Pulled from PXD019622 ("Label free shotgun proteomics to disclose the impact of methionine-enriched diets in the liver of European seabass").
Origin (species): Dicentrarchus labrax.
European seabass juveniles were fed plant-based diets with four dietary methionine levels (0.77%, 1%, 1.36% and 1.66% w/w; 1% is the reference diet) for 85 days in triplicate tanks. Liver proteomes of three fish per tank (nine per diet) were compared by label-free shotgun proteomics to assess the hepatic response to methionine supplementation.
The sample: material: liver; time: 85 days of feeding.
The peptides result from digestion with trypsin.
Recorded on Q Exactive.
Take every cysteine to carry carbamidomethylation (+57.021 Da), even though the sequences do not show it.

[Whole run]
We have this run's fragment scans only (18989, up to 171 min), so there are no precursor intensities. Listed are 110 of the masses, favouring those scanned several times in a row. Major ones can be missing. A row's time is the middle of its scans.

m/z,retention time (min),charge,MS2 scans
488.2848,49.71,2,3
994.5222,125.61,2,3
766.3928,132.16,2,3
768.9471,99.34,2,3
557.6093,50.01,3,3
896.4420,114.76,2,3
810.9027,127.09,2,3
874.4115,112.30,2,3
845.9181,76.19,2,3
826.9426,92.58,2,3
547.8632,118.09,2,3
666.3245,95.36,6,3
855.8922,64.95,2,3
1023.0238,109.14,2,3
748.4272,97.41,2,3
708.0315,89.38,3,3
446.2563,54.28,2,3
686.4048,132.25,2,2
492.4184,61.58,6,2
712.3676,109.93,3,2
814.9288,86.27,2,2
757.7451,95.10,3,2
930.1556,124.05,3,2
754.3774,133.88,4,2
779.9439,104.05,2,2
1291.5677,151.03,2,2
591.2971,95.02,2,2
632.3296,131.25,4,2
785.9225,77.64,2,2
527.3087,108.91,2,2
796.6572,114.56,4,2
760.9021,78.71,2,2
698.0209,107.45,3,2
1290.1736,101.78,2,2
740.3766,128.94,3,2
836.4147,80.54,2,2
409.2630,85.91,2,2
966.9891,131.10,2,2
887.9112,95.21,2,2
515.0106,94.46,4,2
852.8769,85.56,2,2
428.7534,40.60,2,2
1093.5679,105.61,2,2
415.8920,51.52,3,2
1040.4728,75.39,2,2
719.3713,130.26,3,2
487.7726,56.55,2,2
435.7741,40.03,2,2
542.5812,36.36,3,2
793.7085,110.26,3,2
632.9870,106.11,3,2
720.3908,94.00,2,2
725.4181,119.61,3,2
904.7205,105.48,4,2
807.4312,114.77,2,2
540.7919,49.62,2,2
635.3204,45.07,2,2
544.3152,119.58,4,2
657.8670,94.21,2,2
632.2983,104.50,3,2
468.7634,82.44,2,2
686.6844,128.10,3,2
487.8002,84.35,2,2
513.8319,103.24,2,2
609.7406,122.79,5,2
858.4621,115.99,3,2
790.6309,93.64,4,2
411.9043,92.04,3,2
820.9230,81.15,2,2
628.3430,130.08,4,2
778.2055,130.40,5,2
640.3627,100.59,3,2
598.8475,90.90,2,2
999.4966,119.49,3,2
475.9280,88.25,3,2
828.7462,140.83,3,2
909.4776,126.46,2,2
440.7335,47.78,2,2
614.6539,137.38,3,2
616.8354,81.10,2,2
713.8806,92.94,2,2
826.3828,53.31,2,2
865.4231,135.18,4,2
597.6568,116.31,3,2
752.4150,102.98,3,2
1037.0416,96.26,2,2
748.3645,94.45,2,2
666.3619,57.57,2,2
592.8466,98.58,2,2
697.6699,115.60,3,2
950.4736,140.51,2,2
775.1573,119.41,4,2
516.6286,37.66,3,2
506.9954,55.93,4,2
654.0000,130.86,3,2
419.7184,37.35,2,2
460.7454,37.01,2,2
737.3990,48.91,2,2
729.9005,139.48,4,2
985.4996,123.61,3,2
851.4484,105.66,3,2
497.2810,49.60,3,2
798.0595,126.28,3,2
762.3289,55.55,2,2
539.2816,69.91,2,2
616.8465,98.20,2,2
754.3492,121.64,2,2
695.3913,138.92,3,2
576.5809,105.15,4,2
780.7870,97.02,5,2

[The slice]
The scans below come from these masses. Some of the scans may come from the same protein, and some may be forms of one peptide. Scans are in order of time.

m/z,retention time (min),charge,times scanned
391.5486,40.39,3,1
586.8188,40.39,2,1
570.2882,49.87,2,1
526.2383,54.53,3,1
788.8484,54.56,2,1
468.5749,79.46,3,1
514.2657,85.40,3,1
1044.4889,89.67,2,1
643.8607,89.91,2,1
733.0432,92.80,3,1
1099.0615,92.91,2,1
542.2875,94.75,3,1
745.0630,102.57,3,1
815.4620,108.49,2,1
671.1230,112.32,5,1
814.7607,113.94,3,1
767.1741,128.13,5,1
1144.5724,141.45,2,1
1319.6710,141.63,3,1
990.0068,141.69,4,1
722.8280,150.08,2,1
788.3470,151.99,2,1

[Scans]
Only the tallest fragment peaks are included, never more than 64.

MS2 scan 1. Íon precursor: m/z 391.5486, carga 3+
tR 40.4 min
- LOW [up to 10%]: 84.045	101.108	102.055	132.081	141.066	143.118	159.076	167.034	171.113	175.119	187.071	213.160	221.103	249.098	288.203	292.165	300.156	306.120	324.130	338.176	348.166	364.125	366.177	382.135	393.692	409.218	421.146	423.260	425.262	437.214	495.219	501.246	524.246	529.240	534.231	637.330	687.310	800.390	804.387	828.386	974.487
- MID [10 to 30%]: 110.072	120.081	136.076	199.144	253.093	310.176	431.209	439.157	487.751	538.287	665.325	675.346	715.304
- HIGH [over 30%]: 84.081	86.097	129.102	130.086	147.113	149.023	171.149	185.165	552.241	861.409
Top hit: VVLGEHDLYK (0.99)
Peaks accounted for:
84.045,imm(E-H2O)
84.081,imm(K-NH3)
86.097,imm(L/I)
101.108,imm(K)
102.055,imm(E)
110.072,imm(H)
129.102,y_1-H2O
130.086,y_1-NH3
136.076,imm(Y)
143.118,int(LG-CO)
147.113,y_1
159.076,int(GE-CO)
171.113,int(LG)
171.149,a_2
185.165,int(VL-CO)
187.071,int(GE)
199.144,b_2
213.160,int(VL)
253.093,int(HD)
292.165,y_2-H2O
300.156,int(LGE)
306.120,int(GEH-H2O)
310.176,y_2
324.130,int(GEH)
338.176,y_5++
364.125,int(EHD-H2O)
366.177,int(HDL)
382.135,int(EHD)
393.692,y_6-H2O++
423.260,y_3
431.209,y_7++
437.214,int(LGEH)
439.157,int(GEHD)
487.751,y_8++
495.219,int(EHDL)
529.240,int(HDLY)
538.287,y_4
675.346,y_5
804.387,y_6
861.409,y_7
974.487,y_8

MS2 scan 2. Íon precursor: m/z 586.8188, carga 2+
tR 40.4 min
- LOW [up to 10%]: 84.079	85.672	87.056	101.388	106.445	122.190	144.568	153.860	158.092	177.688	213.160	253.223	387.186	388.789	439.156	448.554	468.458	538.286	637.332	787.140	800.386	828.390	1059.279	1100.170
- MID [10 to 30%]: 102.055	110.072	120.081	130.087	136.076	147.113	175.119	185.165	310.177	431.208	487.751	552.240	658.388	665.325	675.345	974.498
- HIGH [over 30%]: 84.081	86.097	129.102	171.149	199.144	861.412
Same neutral mass as scan 1, at another charge and at about the same time. Shared peaks include scan 1's y_1, y_2, y_4, y_5, y_7, y_7++, y_8 and y_8++.
Top hit: VVLGEHDLYK (0.99)
Peaks accounted for:
84.081,imm(K-NH3)
86.097,imm(L/I)
102.055,imm(E)
110.072,imm(H)
129.102,y_1-H2O
130.087,y_1-NH3
136.076,imm(Y)
147.113,y_1
171.149,a_2
185.165,int(VL-CO)
199.144,b_2
213.160,int(VL)
310.177,y_2
431.208,y_7++
439.156,int(GEHD)
487.751,y_8++
538.286,y_4
675.345,y_5
861.412,y_7
974.498,y_8

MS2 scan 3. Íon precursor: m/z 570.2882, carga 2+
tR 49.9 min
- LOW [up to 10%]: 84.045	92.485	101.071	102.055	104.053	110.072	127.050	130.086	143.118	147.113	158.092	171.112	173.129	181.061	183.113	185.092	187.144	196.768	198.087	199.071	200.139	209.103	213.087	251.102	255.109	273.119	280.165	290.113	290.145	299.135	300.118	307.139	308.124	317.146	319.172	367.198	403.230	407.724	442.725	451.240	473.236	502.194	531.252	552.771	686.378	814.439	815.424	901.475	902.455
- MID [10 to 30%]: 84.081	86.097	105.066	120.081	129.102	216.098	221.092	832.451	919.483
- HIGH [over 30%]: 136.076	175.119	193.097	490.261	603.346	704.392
Top hit: GYSQTLSLDR (0.99)
Peaks accounted for:
84.045,imm(Q-NH3)
86.097,imm(L/I)
101.071,imm(Q)
136.076,imm(Y)
158.092,y_1-NH3
175.119,y_1
193.097,a_2
198.087,int(SQ-H2O)
216.098,int(SQ)
221.092,b_2
251.102,int(YS)
273.119,y_2-NH3
290.113,b_3-H2O
290.145,y_2
299.135,int(SQT-H2O)
308.124,b_3
317.146,int(SQT)
403.230,y_3
407.724,y_7-H2O++
451.240,y_8-H2O++
473.236,y_4-NH3
490.261,y_4
603.346,y_5
686.378,y_6-H2O
704.392,y_6
814.439,y_7-H2O
815.424,y_7-NH3
832.451,y_7
901.475,y_8-H2O
902.455,y_8-NH3
919.483,y_8

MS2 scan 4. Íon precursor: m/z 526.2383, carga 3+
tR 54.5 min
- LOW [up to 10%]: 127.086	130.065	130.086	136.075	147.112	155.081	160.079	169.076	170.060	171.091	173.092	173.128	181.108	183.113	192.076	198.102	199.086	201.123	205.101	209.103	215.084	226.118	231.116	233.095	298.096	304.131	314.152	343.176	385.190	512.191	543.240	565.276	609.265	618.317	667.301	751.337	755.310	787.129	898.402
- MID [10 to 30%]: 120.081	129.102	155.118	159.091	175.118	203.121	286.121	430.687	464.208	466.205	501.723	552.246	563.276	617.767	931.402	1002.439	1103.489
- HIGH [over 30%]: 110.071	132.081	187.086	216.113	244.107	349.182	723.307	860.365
Top hit: GWVMTAAHCVDSSR (0.99)
Peaks accounted for:
110.071,imm(H)
155.081,int(TA-H2O)
159.091,imm(W)
173.092,int(TA)
175.118,y_1
181.108,int(AH-CO)
203.121,int(VM-CO)
205.101,int(MT-CO)
209.103,int(AH)
215.084,int(MT-H2O)
216.113,a_2
231.116,int(VM)
233.095,int(MT)
244.107,b_2
286.121,int(MTA-H2O)
298.096,int(HC)
304.131,int(MTA)
343.176,b_3
349.182,y_3
430.687,y_7++
464.208,y_4
466.205,y_8++
501.723,y_9++
512.191,int(HCVD)
543.240,y_10-H2O++
552.246,y_10++
563.276,y_5
617.767,y_11++
667.301,y_12++
723.307,y_6
751.337,y_13-H2O++
860.365,y_7
931.402,y_8
1002.439,y_9
1103.489,y_10

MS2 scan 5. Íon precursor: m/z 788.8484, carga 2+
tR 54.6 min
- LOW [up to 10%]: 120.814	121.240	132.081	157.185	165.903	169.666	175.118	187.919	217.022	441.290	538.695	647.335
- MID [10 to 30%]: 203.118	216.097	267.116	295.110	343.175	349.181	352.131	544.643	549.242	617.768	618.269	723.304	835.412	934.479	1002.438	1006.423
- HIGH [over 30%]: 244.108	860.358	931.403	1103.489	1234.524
Same neutral mass as scan 4, at another charge and at about the same time. The peaks in common include scan 4's y_1, y_3, y_6, y_7, y_8, y_9, y_10 and y_11++.
Top hit: GWVMTAAHCVDSSR (0.90)
Peaks accounted for:
175.118,y_1
244.108,b_2
343.175,b_3
349.181,y_3
617.768,y_11++
618.269,y_11++ M+1
723.304,y_6
860.358,y_7
931.403,y_8
1002.438,y_9
1103.489,y_10
1234.524,y_11

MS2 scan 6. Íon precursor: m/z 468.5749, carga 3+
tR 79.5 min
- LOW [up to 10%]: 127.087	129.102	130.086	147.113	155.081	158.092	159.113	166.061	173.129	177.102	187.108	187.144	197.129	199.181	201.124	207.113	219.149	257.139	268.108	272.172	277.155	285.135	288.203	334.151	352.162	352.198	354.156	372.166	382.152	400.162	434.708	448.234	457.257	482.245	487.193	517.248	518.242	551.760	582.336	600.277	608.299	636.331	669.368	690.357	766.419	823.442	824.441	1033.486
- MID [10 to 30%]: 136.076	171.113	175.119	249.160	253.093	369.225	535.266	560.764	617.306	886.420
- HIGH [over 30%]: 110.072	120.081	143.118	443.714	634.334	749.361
Top hit: GLLSFHDVSCIR (0.99)
Peaks accounted for:
110.072,imm(H)
120.081,imm(F)
143.118,a_2
158.092,y_1-NH3
159.113,int(VS-CO)
171.113,b_2
173.129,int(LS-CO)
175.119,y_1
187.108,int(VS)
201.124,int(LS)
253.093,int(HD)
257.139,int(FH-CO)
285.135,int(FH)
288.203,y_2
352.162,int(HDV)
354.156,int(SFH-H2O)
372.166,int(SFH)
400.162,int(FHD)
434.708,y_7-H2O++
443.714,y_7++
448.234,y_3
487.193,int(SFHD)
517.248,y_8++
518.242,y_4-NH3
535.266,y_4
551.760,y_9-H2O++
560.764,y_9++
608.299,y_10-H2O++
617.306,y_10++
634.334,y_5
749.361,y_6
886.420,y_7
1033.486,y_8

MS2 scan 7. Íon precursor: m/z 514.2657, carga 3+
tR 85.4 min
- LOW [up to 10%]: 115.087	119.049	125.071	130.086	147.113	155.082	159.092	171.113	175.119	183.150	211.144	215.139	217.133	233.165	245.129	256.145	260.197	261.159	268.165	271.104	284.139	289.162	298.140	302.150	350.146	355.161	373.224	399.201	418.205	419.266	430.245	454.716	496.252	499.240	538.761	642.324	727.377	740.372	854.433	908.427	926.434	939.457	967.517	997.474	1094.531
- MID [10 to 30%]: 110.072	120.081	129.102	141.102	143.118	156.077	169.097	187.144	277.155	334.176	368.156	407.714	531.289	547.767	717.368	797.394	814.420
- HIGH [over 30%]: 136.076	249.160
Top hit: YLGLPAEGPFKPDH (0.99)
Peaks accounted for:
110.072,imm(H)
120.081,imm(F)
136.076,imm(Y)
141.102,int(PA-CO)
143.118,int(LG-CO)
155.082,int(GP)
156.077,y_1
169.097,int(PA)
171.113,int(LG)
183.150,int(LP-CO)
211.144,int(LP)
217.133,int(PF-CO)
245.129,int(PF)
249.160,a_2
268.165,int(GLP)
271.104,y_2
277.155,b_2
298.140,int(PAE)
302.150,int(GPF)
334.176,b_3
350.146,y_3-H2O
355.161,int(PAEG)
368.156,y_3
373.224,int(PFK)
399.201,y_7++
430.245,int(GPFK)
454.716,y_8-H2O++
496.252,y_4
499.240,y_9++
538.761,y_10-H2O++
547.767,y_10++
740.372,y_6
797.394,y_7
908.427,y_8-H2O
926.434,y_8
997.474,y_9
1094.531,y_10

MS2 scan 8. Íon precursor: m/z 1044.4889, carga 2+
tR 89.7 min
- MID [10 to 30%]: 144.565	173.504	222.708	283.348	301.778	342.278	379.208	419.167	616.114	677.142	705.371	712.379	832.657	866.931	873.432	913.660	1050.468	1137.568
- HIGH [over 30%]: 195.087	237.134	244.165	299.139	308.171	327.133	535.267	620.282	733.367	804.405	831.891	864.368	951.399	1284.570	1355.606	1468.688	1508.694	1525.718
Top hit: YYVHGIASFVSGMGCNTPK (0.99)
Peaks accounted for:
195.087,int(HG)
237.134,int(VH)
244.165,y_2
299.139,a_2
308.171,int(HGI)
327.133,b_2
379.208,int(HGIA)
620.282,b_5
705.371,a_6
733.367,b_6
804.405,b_7
831.891,y_16++
864.368,y_8
873.432,b_8-H2O
951.399,y_9
1050.468,y_10
1137.568,b_10
1284.570,y_12
1355.606,y_13
1468.688,y_14
1508.694,y_15-NH3
1525.718,y_15

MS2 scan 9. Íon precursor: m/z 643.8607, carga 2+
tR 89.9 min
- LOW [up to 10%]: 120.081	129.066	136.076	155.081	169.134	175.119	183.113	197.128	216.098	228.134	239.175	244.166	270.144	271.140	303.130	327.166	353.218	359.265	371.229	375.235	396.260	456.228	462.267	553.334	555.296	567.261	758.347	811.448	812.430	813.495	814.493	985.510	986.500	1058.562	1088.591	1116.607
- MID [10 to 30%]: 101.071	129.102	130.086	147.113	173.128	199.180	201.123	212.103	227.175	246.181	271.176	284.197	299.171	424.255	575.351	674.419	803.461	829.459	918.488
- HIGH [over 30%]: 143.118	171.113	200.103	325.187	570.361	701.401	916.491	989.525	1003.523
Top hit: GLLSSQMPNLVK (0.99)
Peaks accounted for:
101.071,imm(Q)
129.102,y_1-H2O
130.086,y_1-NH3
143.118,a_2
147.113,y_1
171.113,b_2
173.128,int(LS-CO)
183.113,int(LS-H2O)
199.180,int(LL-CO)
201.123,int(LS)
212.103,int(PN)
216.098,int(SQ)
227.175,int(LL)
228.134,int(NL)
246.181,y_2
284.197,b_3
303.130,int(SSQ)
325.187,int(PNL)
353.218,b_4-H2O
359.265,y_3
371.229,b_4
424.255,int(PNLV)
456.228,int(MPNL)
553.334,y_5-NH3
570.361,y_5
701.401,y_6
812.430,y_7-NH3
829.459,y_7
916.491,y_8
985.510,y_9-H2O
986.500,y_9-NH3
1003.523,y_9
1116.607,y_10
Probably co-isolated: AGAVADEVLSSIR, 2+, precursor 644.35. Ions: b_2 129.066, y_1 175.119, b_3 200.103, b_4 299.171, y_3 375.235, y_4 462.267, y_5 575.351, y_6 674.419, y_7 803.461, y_8 918.488, y_9 989.525, y_10 1088.591

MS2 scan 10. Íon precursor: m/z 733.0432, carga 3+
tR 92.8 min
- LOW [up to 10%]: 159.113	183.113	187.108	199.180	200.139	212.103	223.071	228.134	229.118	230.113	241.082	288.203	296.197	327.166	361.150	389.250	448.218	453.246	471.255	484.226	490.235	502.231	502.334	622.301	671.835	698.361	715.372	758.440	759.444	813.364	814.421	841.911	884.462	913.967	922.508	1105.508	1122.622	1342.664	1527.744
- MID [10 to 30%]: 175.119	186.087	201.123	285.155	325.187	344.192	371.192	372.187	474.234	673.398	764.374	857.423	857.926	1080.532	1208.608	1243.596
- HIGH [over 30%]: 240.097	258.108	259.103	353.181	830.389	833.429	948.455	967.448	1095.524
Top hit: EQIISVGQVYIHPGWNSNR (0.99)
Peaks accounted for:
159.113,int(SV-CO)
175.119,y_1
183.113,int(IS-H2O)
186.087,int(GQ)
187.108,int(SV)
200.139,int(QV-CO)
201.123,int(IS)
228.134,int(QV)
230.113,a_2
240.097,b_2-H2O
241.082,b_2-NH3
258.108,b_2
285.155,int(VGQ)
353.181,b_3-H2O
371.192,b_3
372.187,int(SVGQ)
448.218,int(GQVY)
484.226,y_8++
490.235,y_4
622.301,y_10++
671.835,y_11++
764.374,y_13++
813.364,y_7-NH3
830.389,y_7
857.423,y_15++
857.926,y_15++ M+1
913.967,y_16++
967.448,y_8
1080.532,y_9
1243.596,y_10
1342.664,y_11
1527.744,y_13

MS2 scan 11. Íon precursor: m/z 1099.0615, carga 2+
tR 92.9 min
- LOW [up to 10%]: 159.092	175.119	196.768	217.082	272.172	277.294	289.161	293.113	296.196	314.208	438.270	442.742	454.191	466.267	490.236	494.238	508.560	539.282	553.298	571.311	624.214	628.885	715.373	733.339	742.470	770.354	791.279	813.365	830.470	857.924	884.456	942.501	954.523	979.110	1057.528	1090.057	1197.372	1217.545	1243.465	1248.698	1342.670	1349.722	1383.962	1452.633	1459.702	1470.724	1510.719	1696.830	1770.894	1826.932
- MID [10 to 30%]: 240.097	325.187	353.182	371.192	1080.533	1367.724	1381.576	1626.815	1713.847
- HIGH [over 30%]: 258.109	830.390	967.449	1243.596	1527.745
Same neutral mass as scan 10, in a different charge state and at about the same time. The peaks in common include scan 10's y_1, y_4, y_7, y_8, y_9, y_10, y_11 and y_13.
Top hit: EQIISVGQVYIHPGWNSNR (0.99)
Peaks accounted for:
159.092,imm(W)
175.119,y_1
240.097,b_2-H2O
258.109,b_2
289.161,y_2
296.196,int(IIS-H2O)
314.208,int(IIS)
353.182,b_3-H2O
371.192,b_3
466.267,b_4-H2O
490.236,y_4
553.298,b_5-H2O
571.311,b_5
733.339,y_6
813.365,y_7-NH3
830.390,y_7
954.523,b_9
967.449,y_8
1080.533,y_9
1090.057,precursor-H2O++
1243.596,y_10
1342.670,y_11
1349.722,b_12-H2O
1367.724,b_12
1470.724,y_12
1510.719,y_13-NH3
1527.745,y_13
1626.815,y_14
1696.830,y_15-NH3
1713.847,y_15
1826.932,y_16

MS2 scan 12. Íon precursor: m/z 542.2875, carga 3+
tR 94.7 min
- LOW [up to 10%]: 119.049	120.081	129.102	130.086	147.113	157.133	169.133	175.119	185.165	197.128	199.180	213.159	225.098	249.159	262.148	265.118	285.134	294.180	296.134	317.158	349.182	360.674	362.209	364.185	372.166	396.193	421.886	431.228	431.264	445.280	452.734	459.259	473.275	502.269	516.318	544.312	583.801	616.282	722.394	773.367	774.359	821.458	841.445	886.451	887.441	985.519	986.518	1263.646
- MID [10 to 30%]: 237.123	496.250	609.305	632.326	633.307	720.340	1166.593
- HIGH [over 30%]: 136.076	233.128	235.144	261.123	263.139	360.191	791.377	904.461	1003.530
Top hit: VYVPYVIASHFSSR (0.99)
Peaks accounted for:
120.081,imm(F)
136.076,imm(Y)
169.133,int(VP-CO)
175.119,y_1
185.165,int(VI-CO)
197.128,int(VP)
213.159,int(VI)
225.098,int(SH)
233.128,int(PY-CO)
235.144,a_2
261.123,int(PY)
262.148,y_2
263.139,b_2
285.134,int(HF)
296.134,int(ASH)
317.158,y_5++
349.182,y_3
360.191,int(YVP)
360.674,y_6++
362.209,b_3
372.166,int(SHF)
396.193,y_7++
421.886,y_11+++
431.264,a_4
452.734,y_8++
459.259,b_4
473.275,int(PYVI)
496.250,y_4
502.269,y_9++
544.312,int(PYVIA)
583.801,y_10++
616.282,y_5-NH3
632.326,y_11++
633.307,y_5
720.340,y_6
773.367,y_7-H2O
791.377,y_7
886.451,y_8-H2O
887.441,y_8-NH3
904.461,y_8
985.519,y_9-H2O
1003.530,y_9
1166.593,y_10
1263.646,y_11

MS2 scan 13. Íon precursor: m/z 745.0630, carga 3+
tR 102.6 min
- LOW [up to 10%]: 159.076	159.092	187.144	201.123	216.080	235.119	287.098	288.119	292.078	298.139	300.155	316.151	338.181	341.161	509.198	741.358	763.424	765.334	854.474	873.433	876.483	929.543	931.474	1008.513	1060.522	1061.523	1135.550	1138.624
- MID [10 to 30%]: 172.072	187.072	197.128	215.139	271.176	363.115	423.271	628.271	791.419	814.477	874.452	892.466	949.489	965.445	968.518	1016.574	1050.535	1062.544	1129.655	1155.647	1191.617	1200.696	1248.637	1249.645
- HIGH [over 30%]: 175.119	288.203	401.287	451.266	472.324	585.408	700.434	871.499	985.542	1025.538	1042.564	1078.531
Top hit: ITVHPGWTGELGNGNDIAILR (0.99)
Peaks accounted for:
159.076,int(TG)
159.092,imm(W)
172.072,int(GN)
175.119,y_1
187.072,int(GE)
187.144,a_2
197.128,b_2-H2O
201.123,int(TV)
215.139,b_2
235.119,int(HP)
271.176,y_2-NH3
287.098,int(GND)
288.119,int(TGE)
288.203,y_2
300.155,int(GEL)
338.181,int(TVH)
341.161,int(PGW)
401.287,y_3
423.271,a_4
451.266,b_4
472.324,y_4
585.408,y_5
628.271,int(PGWTGE)
700.434,y_6
763.424,a_7
791.419,b_7
814.477,y_7
854.474,y_8-NH3
871.499,y_8
874.452,b_8-H2O
892.466,b_8
931.474,b_9-H2O
949.489,b_9
968.518,y_9-NH3
985.542,y_9
1025.538,y_10-NH3
1042.564,y_10
1050.535,a_10
1060.522,b_10-H2O
1061.523,b_10-H2O M+1
1078.531,b_10
1138.624,y_11-NH3
1155.647,y_11
1191.617,b_11
1248.637,b_12
1249.645,b_12 M+1

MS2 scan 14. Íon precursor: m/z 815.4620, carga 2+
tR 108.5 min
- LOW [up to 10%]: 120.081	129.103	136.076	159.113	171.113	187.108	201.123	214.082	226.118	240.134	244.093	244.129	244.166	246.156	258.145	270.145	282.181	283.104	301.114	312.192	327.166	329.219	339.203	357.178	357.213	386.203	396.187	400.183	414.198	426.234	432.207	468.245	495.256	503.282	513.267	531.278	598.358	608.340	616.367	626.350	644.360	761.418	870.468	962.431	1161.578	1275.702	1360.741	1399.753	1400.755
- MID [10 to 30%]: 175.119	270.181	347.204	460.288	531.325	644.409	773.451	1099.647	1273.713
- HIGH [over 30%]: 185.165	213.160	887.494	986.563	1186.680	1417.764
Top hit: VIGSSSLVNELALTAR (0.99)
Peaks accounted for:
171.113,int(IG)
175.119,y_1
185.165,a_2
201.123,int(SL)
213.160,b_2
240.134,int(IGS-H2O)
244.093,int(NE)
246.156,y_2
258.145,int(IGS)
270.181,b_3
329.219,a_4
339.203,b_4-H2O
347.204,y_3
357.178,int(NEL)
357.213,b_4
426.234,b_5-H2O
460.288,y_4
503.282,a_6
513.267,b_6-H2O
531.278,b_6
531.325,y_5
616.367,a_7
626.350,b_7-H2O
644.360,b_7
644.409,y_6
773.451,y_7
870.468,y_8-NH3
887.494,y_8
986.563,y_9
1099.647,y_10
1186.680,y_11
1273.713,y_12
1360.741,y_13
1399.753,y_14-H2O
1400.755,y_14-H2O M+1
1417.764,y_14

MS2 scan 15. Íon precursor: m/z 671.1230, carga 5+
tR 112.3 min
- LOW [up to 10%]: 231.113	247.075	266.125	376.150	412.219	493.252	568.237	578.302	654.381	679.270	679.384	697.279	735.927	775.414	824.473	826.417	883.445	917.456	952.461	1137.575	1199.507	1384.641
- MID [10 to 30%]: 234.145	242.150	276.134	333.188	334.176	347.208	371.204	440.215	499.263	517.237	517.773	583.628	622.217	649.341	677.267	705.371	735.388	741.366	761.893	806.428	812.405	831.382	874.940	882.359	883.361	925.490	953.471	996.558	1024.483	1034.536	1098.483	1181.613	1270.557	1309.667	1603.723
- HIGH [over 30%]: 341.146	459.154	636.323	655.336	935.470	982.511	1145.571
Top hit: GYIANLGHGVYPDMDPENVGAFVEAVHQHSK (0.99)
Peaks accounted for:
234.145,y_2
247.075,int(DM)
266.125,int(HQ)
276.134,int(GAF)
334.176,b_3
341.146,int(PEN)
371.204,y_3
376.150,int(YPD)
440.215,int(PENV)
459.154,int(PDMD)
499.263,y_4
517.773,y_9++
583.628,y_16+++
636.323,y_5
655.336,y_12++
735.388,y_6
761.893,y_14++
806.428,y_7
826.417,b_8
874.940,y_16++
883.445,b_9
917.456,y_8-H2O
935.470,y_8
982.511,b_10
1034.536,y_9
1145.571,b_11
1181.613,y_10
1309.667,y_12
1603.723,b_15

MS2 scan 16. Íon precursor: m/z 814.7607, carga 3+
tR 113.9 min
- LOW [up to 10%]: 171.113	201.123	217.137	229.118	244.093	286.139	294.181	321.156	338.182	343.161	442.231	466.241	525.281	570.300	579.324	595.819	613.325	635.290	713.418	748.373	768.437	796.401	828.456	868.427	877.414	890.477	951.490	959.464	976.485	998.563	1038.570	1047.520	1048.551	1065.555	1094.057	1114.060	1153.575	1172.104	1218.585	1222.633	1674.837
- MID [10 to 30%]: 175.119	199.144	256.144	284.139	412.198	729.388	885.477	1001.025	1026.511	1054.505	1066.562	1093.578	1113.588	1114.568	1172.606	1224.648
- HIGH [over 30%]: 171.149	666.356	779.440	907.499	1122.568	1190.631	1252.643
Top hit: VVGGEVARPNSWPWQISLQYR (0.99)
Peaks accounted for:
171.113,int(VA)
171.149,a_2
175.119,y_1
199.144,b_2
201.123,int(IS)
229.118,int(EV)
244.093,int(GGE)
256.144,int(WP-CO)
284.139,int(WP)
286.139,int(GEV)
321.156,y_2-NH3
338.182,y_2
343.161,int(VGGE)
412.198,int(PWQ)
442.231,b_5
466.241,y_3
525.281,int(PWQI)
579.324,y_4
595.819,y_9++
666.356,y_5
768.437,b_8
779.440,y_6
890.477,y_7-NH3
907.499,y_7
951.490,y_15++
1001.025,y_16++
1038.570,a_11
1048.551,b_11-H2O
1065.555,y_17++
1066.562,b_11
1093.578,y_8
1094.057,y_18++
1114.060,y_19-NH3++
1114.568,y_19-NH3++ M+1
1122.568,y_19++
1172.104,y_20++
1172.606,y_20++ M+1
1190.631,y_9
1224.648,a_12
1252.643,b_12
1674.837,y_13

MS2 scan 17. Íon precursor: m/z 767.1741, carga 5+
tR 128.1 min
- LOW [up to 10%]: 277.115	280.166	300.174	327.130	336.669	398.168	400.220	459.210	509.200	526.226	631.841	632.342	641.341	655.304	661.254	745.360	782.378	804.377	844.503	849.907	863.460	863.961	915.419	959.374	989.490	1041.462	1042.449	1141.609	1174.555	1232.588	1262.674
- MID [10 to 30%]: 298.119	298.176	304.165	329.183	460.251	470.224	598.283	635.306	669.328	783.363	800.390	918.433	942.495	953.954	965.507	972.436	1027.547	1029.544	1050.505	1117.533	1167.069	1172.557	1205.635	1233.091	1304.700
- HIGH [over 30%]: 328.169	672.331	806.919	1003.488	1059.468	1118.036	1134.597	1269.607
Top hit: AFITHAGSHGLFEGLCHAVPMVMVPISGDQPDNAQK (0.90)
Peaks accounted for:
280.166,int(PIS-H2O)
298.176,int(PIS)
327.130,int(PDN)
328.169,int(VPM)
329.183,y_3-NH3
336.669,y_6++
398.168,int(GDQP)
459.210,int(PMVM)
460.251,y_4
470.224,int(PISGD)
526.226,int(PDNAQ)
598.283,int(PISGDQ)
635.306,y_12++
641.341,b_6
655.304,y_6-NH3
669.328,b_19+++
672.331,y_6
745.360,b_21+++
782.378,y_7-H2O
783.363,y_7-NH3
800.390,y_7
849.907,b_16++
915.419,y_8
918.433,b_17++
953.954,b_18++
972.436,y_9
1003.488,b_19++
1041.462,y_10-H2O
1042.449,y_10-NH3
1059.468,y_10
1117.533,b_21++
1118.036,b_21++ M+1
1167.069,b_22++
1172.557,y_11
1232.588,b_23++
1233.091,b_23++ M+1
1269.607,y_12

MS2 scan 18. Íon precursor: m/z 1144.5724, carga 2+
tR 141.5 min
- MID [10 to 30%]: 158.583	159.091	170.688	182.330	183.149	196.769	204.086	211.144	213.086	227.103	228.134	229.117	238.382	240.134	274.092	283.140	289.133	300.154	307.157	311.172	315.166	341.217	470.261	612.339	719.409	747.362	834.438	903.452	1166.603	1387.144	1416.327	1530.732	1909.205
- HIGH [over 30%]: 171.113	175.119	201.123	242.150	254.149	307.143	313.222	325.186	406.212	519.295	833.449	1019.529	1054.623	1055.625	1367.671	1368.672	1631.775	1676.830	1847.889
Top hit: not identified

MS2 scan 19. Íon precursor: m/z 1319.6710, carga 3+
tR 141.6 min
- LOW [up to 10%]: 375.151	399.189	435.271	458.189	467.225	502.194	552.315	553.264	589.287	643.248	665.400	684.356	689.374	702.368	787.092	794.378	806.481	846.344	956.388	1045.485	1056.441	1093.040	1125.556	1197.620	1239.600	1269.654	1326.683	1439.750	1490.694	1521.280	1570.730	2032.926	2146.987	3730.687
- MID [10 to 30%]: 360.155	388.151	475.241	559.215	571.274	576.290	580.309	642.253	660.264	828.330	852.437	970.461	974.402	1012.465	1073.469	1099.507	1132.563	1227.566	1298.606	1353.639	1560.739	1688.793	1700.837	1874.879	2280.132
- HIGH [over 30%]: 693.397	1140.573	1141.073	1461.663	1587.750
Top hit: LSSEATLNTYVQLGSLPPSGQILPHNNLCYITGWGR (0.90)
Peaks accounted for:
375.151,int(SSEA)
399.189,b_4-H2O
467.225,int(PPSGQ)
475.241,y_4
571.274,b_6-H2O
576.290,y_5
580.309,int(PPSGQI)
589.287,b_6
684.356,b_7-H2O
689.374,y_6
702.368,b_7
794.378,y_13++
852.437,y_7
1012.465,y_8
1125.556,y_9
1140.573,y_20++
1141.073,y_20++ M+1
1239.600,y_10
1353.639,y_11
1490.694,y_12
1570.730,y_13-NH3
1587.750,y_13
1700.837,y_14
2280.132,y_20

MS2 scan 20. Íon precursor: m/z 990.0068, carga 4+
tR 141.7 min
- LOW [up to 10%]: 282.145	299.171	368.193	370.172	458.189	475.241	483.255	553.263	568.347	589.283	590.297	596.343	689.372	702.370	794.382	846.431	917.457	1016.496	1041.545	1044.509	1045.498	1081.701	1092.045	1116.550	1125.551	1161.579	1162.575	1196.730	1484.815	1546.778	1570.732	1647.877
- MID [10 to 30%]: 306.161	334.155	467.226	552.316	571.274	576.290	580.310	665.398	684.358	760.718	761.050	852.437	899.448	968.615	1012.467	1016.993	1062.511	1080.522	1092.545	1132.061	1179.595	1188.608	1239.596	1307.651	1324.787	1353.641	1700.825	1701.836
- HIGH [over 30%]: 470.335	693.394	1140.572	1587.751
Same neutral mass as scan 19, at another charge and at about the same time. Recurring here: that scan's y_8, y_9, y_10, y_11, y_13, y_13++, y_14 and y_20++.
Top hit: LSSEATLNTYVQLGSLPPSGQILPHNNLCYITGWGR (0.99)
Peaks accounted for:
282.145,int(PPS)
299.171,int(QLG)
370.172,int(PSGQ)
467.226,int(PPSGQ)
475.241,y_4
483.255,int(PSGQI)
571.274,b_6-H2O
576.290,y_5
580.310,int(PPSGQI)
589.283,b_6
596.343,int(PSGQIL)
684.358,b_7-H2O
689.372,y_6
702.370,b_7
760.718,y_20+++
761.050,y_20+++ M+1
794.382,y_13++
846.431,y_23+++
852.437,y_7
899.448,b_9-H2O
917.457,b_9
1012.467,y_8
1062.511,b_10-H2O
1080.522,b_10
1092.045,y_19++
1092.545,y_19++ M+1
1125.551,y_9
1132.061,y_20-NH3++
1140.572,y_20++
1161.579,b_11-H2O
1162.575,b_11-H2O M+1
1179.595,b_11
1188.608,y_21-NH3++
1239.596,y_10
1307.651,b_12
1353.641,y_11
1546.778,b_15-H2O
1570.732,y_13-NH3
1587.751,y_13
1700.825,y_14
1701.836,y_14 M+1

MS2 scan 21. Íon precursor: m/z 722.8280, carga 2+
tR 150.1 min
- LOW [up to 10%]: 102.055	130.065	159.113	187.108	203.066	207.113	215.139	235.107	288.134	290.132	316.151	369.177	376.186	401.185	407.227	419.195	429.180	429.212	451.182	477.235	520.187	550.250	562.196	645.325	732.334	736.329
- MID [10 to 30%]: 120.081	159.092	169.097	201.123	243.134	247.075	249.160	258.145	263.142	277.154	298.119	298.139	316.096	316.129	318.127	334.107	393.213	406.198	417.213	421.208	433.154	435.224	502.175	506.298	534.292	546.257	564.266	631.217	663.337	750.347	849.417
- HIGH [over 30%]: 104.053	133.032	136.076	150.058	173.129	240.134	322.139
Top hit: VSAYIEWMDSIM (0.99)
Peaks accounted for:
102.055,imm(E)
104.053,imm(M)
136.076,imm(Y)
150.058,y_1
159.092,imm(W)
159.113,a_2
169.097,b_2-H2O
173.129,int(SI-CO)
187.108,b_2
201.123,int(SI)
203.066,int(DS)
207.113,int(AY-CO)
215.139,int(IE-CO)
235.107,int(AY)
240.134,b_3-H2O
243.134,int(IE)
247.075,int(MD)
249.160,int(YI-CO)
258.145,b_3
263.142,y_2
277.154,int(YI)
288.134,int(EW-CO)
290.132,int(WM-CO)
298.119,int(EW-H2O)
298.139,int(DSI-H2O)
316.096,int(MDS-H2O)
316.129,int(EW)
316.151,int(DSI)
318.127,int(WM)
322.139,int(SAY)
334.107,int(MDS)
393.213,a_4
406.198,int(YIE)
421.208,b_4
429.212,int(IEW)
433.154,int(WMD)
435.224,int(SAYI)
477.235,int(AYIE)
506.298,a_5
520.187,int(WMDS)
534.292,b_5
562.196,int(EWMD)
645.325,b_6-H2O
663.337,b_6
849.417,b_7

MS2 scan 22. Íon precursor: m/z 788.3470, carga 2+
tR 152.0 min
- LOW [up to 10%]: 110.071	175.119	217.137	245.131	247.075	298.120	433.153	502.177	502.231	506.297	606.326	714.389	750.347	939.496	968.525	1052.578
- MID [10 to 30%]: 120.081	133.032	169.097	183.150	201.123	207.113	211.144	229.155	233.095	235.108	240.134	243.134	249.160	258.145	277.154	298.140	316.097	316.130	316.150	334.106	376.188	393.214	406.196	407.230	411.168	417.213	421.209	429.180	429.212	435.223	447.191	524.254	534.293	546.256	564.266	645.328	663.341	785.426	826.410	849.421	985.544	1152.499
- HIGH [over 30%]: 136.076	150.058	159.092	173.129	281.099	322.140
Relative to scan 21, the neutral mass is about 131.04 Da heavier. Shared peaks include that scan's b_3, b_4, b_5, b_6, b_7 and y_1.
Top hit: VSAYIEWMDSIMM (0.99)
Peaks accounted for:
136.076,imm(Y)
150.058,y_1
159.092,imm(W)
169.097,b_2-H2O
240.134,b_3-H2O
258.145,b_3
281.099,y_2
298.140,int(DSI-H2O)
316.097,int(MDS-H2O)
316.150,int(DSI)
322.140,int(SAY)
334.106,int(MDS)
393.214,a_4
406.196,int(YIE)
421.209,b_4
429.212,int(IEW)
433.153,int(WMD)
435.223,int(SAYI)
447.191,int(MDSI)
506.297,a_5
534.293,b_5
645.328,b_6-H2O
663.341,b_6
849.421,b_7

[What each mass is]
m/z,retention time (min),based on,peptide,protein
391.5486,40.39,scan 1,VVLGEHDLYK,pancreatic elastase (A0A8C4H7H0)
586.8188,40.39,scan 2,VVLGEHDLYK,pancreatic elastase (A0A8C4H7H0)
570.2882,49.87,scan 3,GYSQTLSLDR,Metalloendopeptidase (A0A8C4I9E4)
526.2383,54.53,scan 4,GWVMTAAHCVDSSR,pancreatic elastase (A0A8C4H7H0)
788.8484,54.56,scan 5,GWVMTAAHCVDSSR,pancreatic elastase (A0A8C4H7H0)
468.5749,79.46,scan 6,GLLSFHDVSCIR,Metalloendopeptidase (A0A8C4I9E4)
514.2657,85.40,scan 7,YLGLPAEGPFKPDH,ahcy
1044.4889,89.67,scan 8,YYVHGIASFVSGMGCNTPK,pancreatic elastase (A0A8C4H7H0)
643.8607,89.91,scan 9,GLLSSQMPNLVK,s100v2
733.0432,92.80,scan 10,EQIISVGQVYIHPGWNSNR,pancreatic elastase (A0A8C4H7H0)
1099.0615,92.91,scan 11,EQIISVGQVYIHPGWNSNR,pancreatic elastase (A0A8C4H7H0)
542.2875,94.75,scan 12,VYVPYVIASHFSSR,Metalloendopeptidase (A0A8C4I9E4)
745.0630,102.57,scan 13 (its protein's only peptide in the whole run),ITVHPGWTGELGNGNDIAILR,Peptidase S1 domain-containing protein (A0A8P4GE74) (rests on one peptide)
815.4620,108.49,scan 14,VIGSSSLVNELALTAR,ech1
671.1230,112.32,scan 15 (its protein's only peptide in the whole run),GYIANLGHGVYPDMDPENVGAFVEAVHQHSK,urod (rests on one peptide)
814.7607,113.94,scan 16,VVGGEVARPNSWPWQISLQYR,pancreatic elastase (A0A8C4H7H0)
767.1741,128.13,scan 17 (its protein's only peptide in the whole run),AFITHAGSHGLFEGLCHAVPMVMVPISGDQPDNAQK,glucuronosyltransferase (A0A8P4GFE8) (rests on one peptide)
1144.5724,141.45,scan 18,unknown,-
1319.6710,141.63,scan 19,LSSEATLNTYVQLGSLPPSGQILPHNNLCYITGWGR,pancreatic elastase (A0A8C4H7H0)
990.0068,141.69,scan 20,LSSEATLNTYVQLGSLPPSGQILPHNNLCYITGWGR,pancreatic elastase (A0A8C4H7H0)
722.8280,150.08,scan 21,VSAYIEWMDSIM,pancreatic elastase (A0A8C4H7H0)
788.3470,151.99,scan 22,VSAYIEWMDSIMM,pancreatic elastase (A0A8C4H7H0)

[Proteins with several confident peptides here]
- Scans 1, 2, 4, 5, 8, 10, 11, 16, 19, 20, 21 and 22: 8 peptides of pancreatic elastase (LOC127372260, A0A8C4H7H0). These scans cover residues 32-52, 69-82, 86-95, 100-118, 130-165, 230-248 and 256-268 of its 268 residues.
- Scans 3, 6 and 12: 3 peptides of Metalloendopeptidase (A0A8C4I9E4). These scans cover residues 86-99, 107-118 and 145-154 of its 264 residues.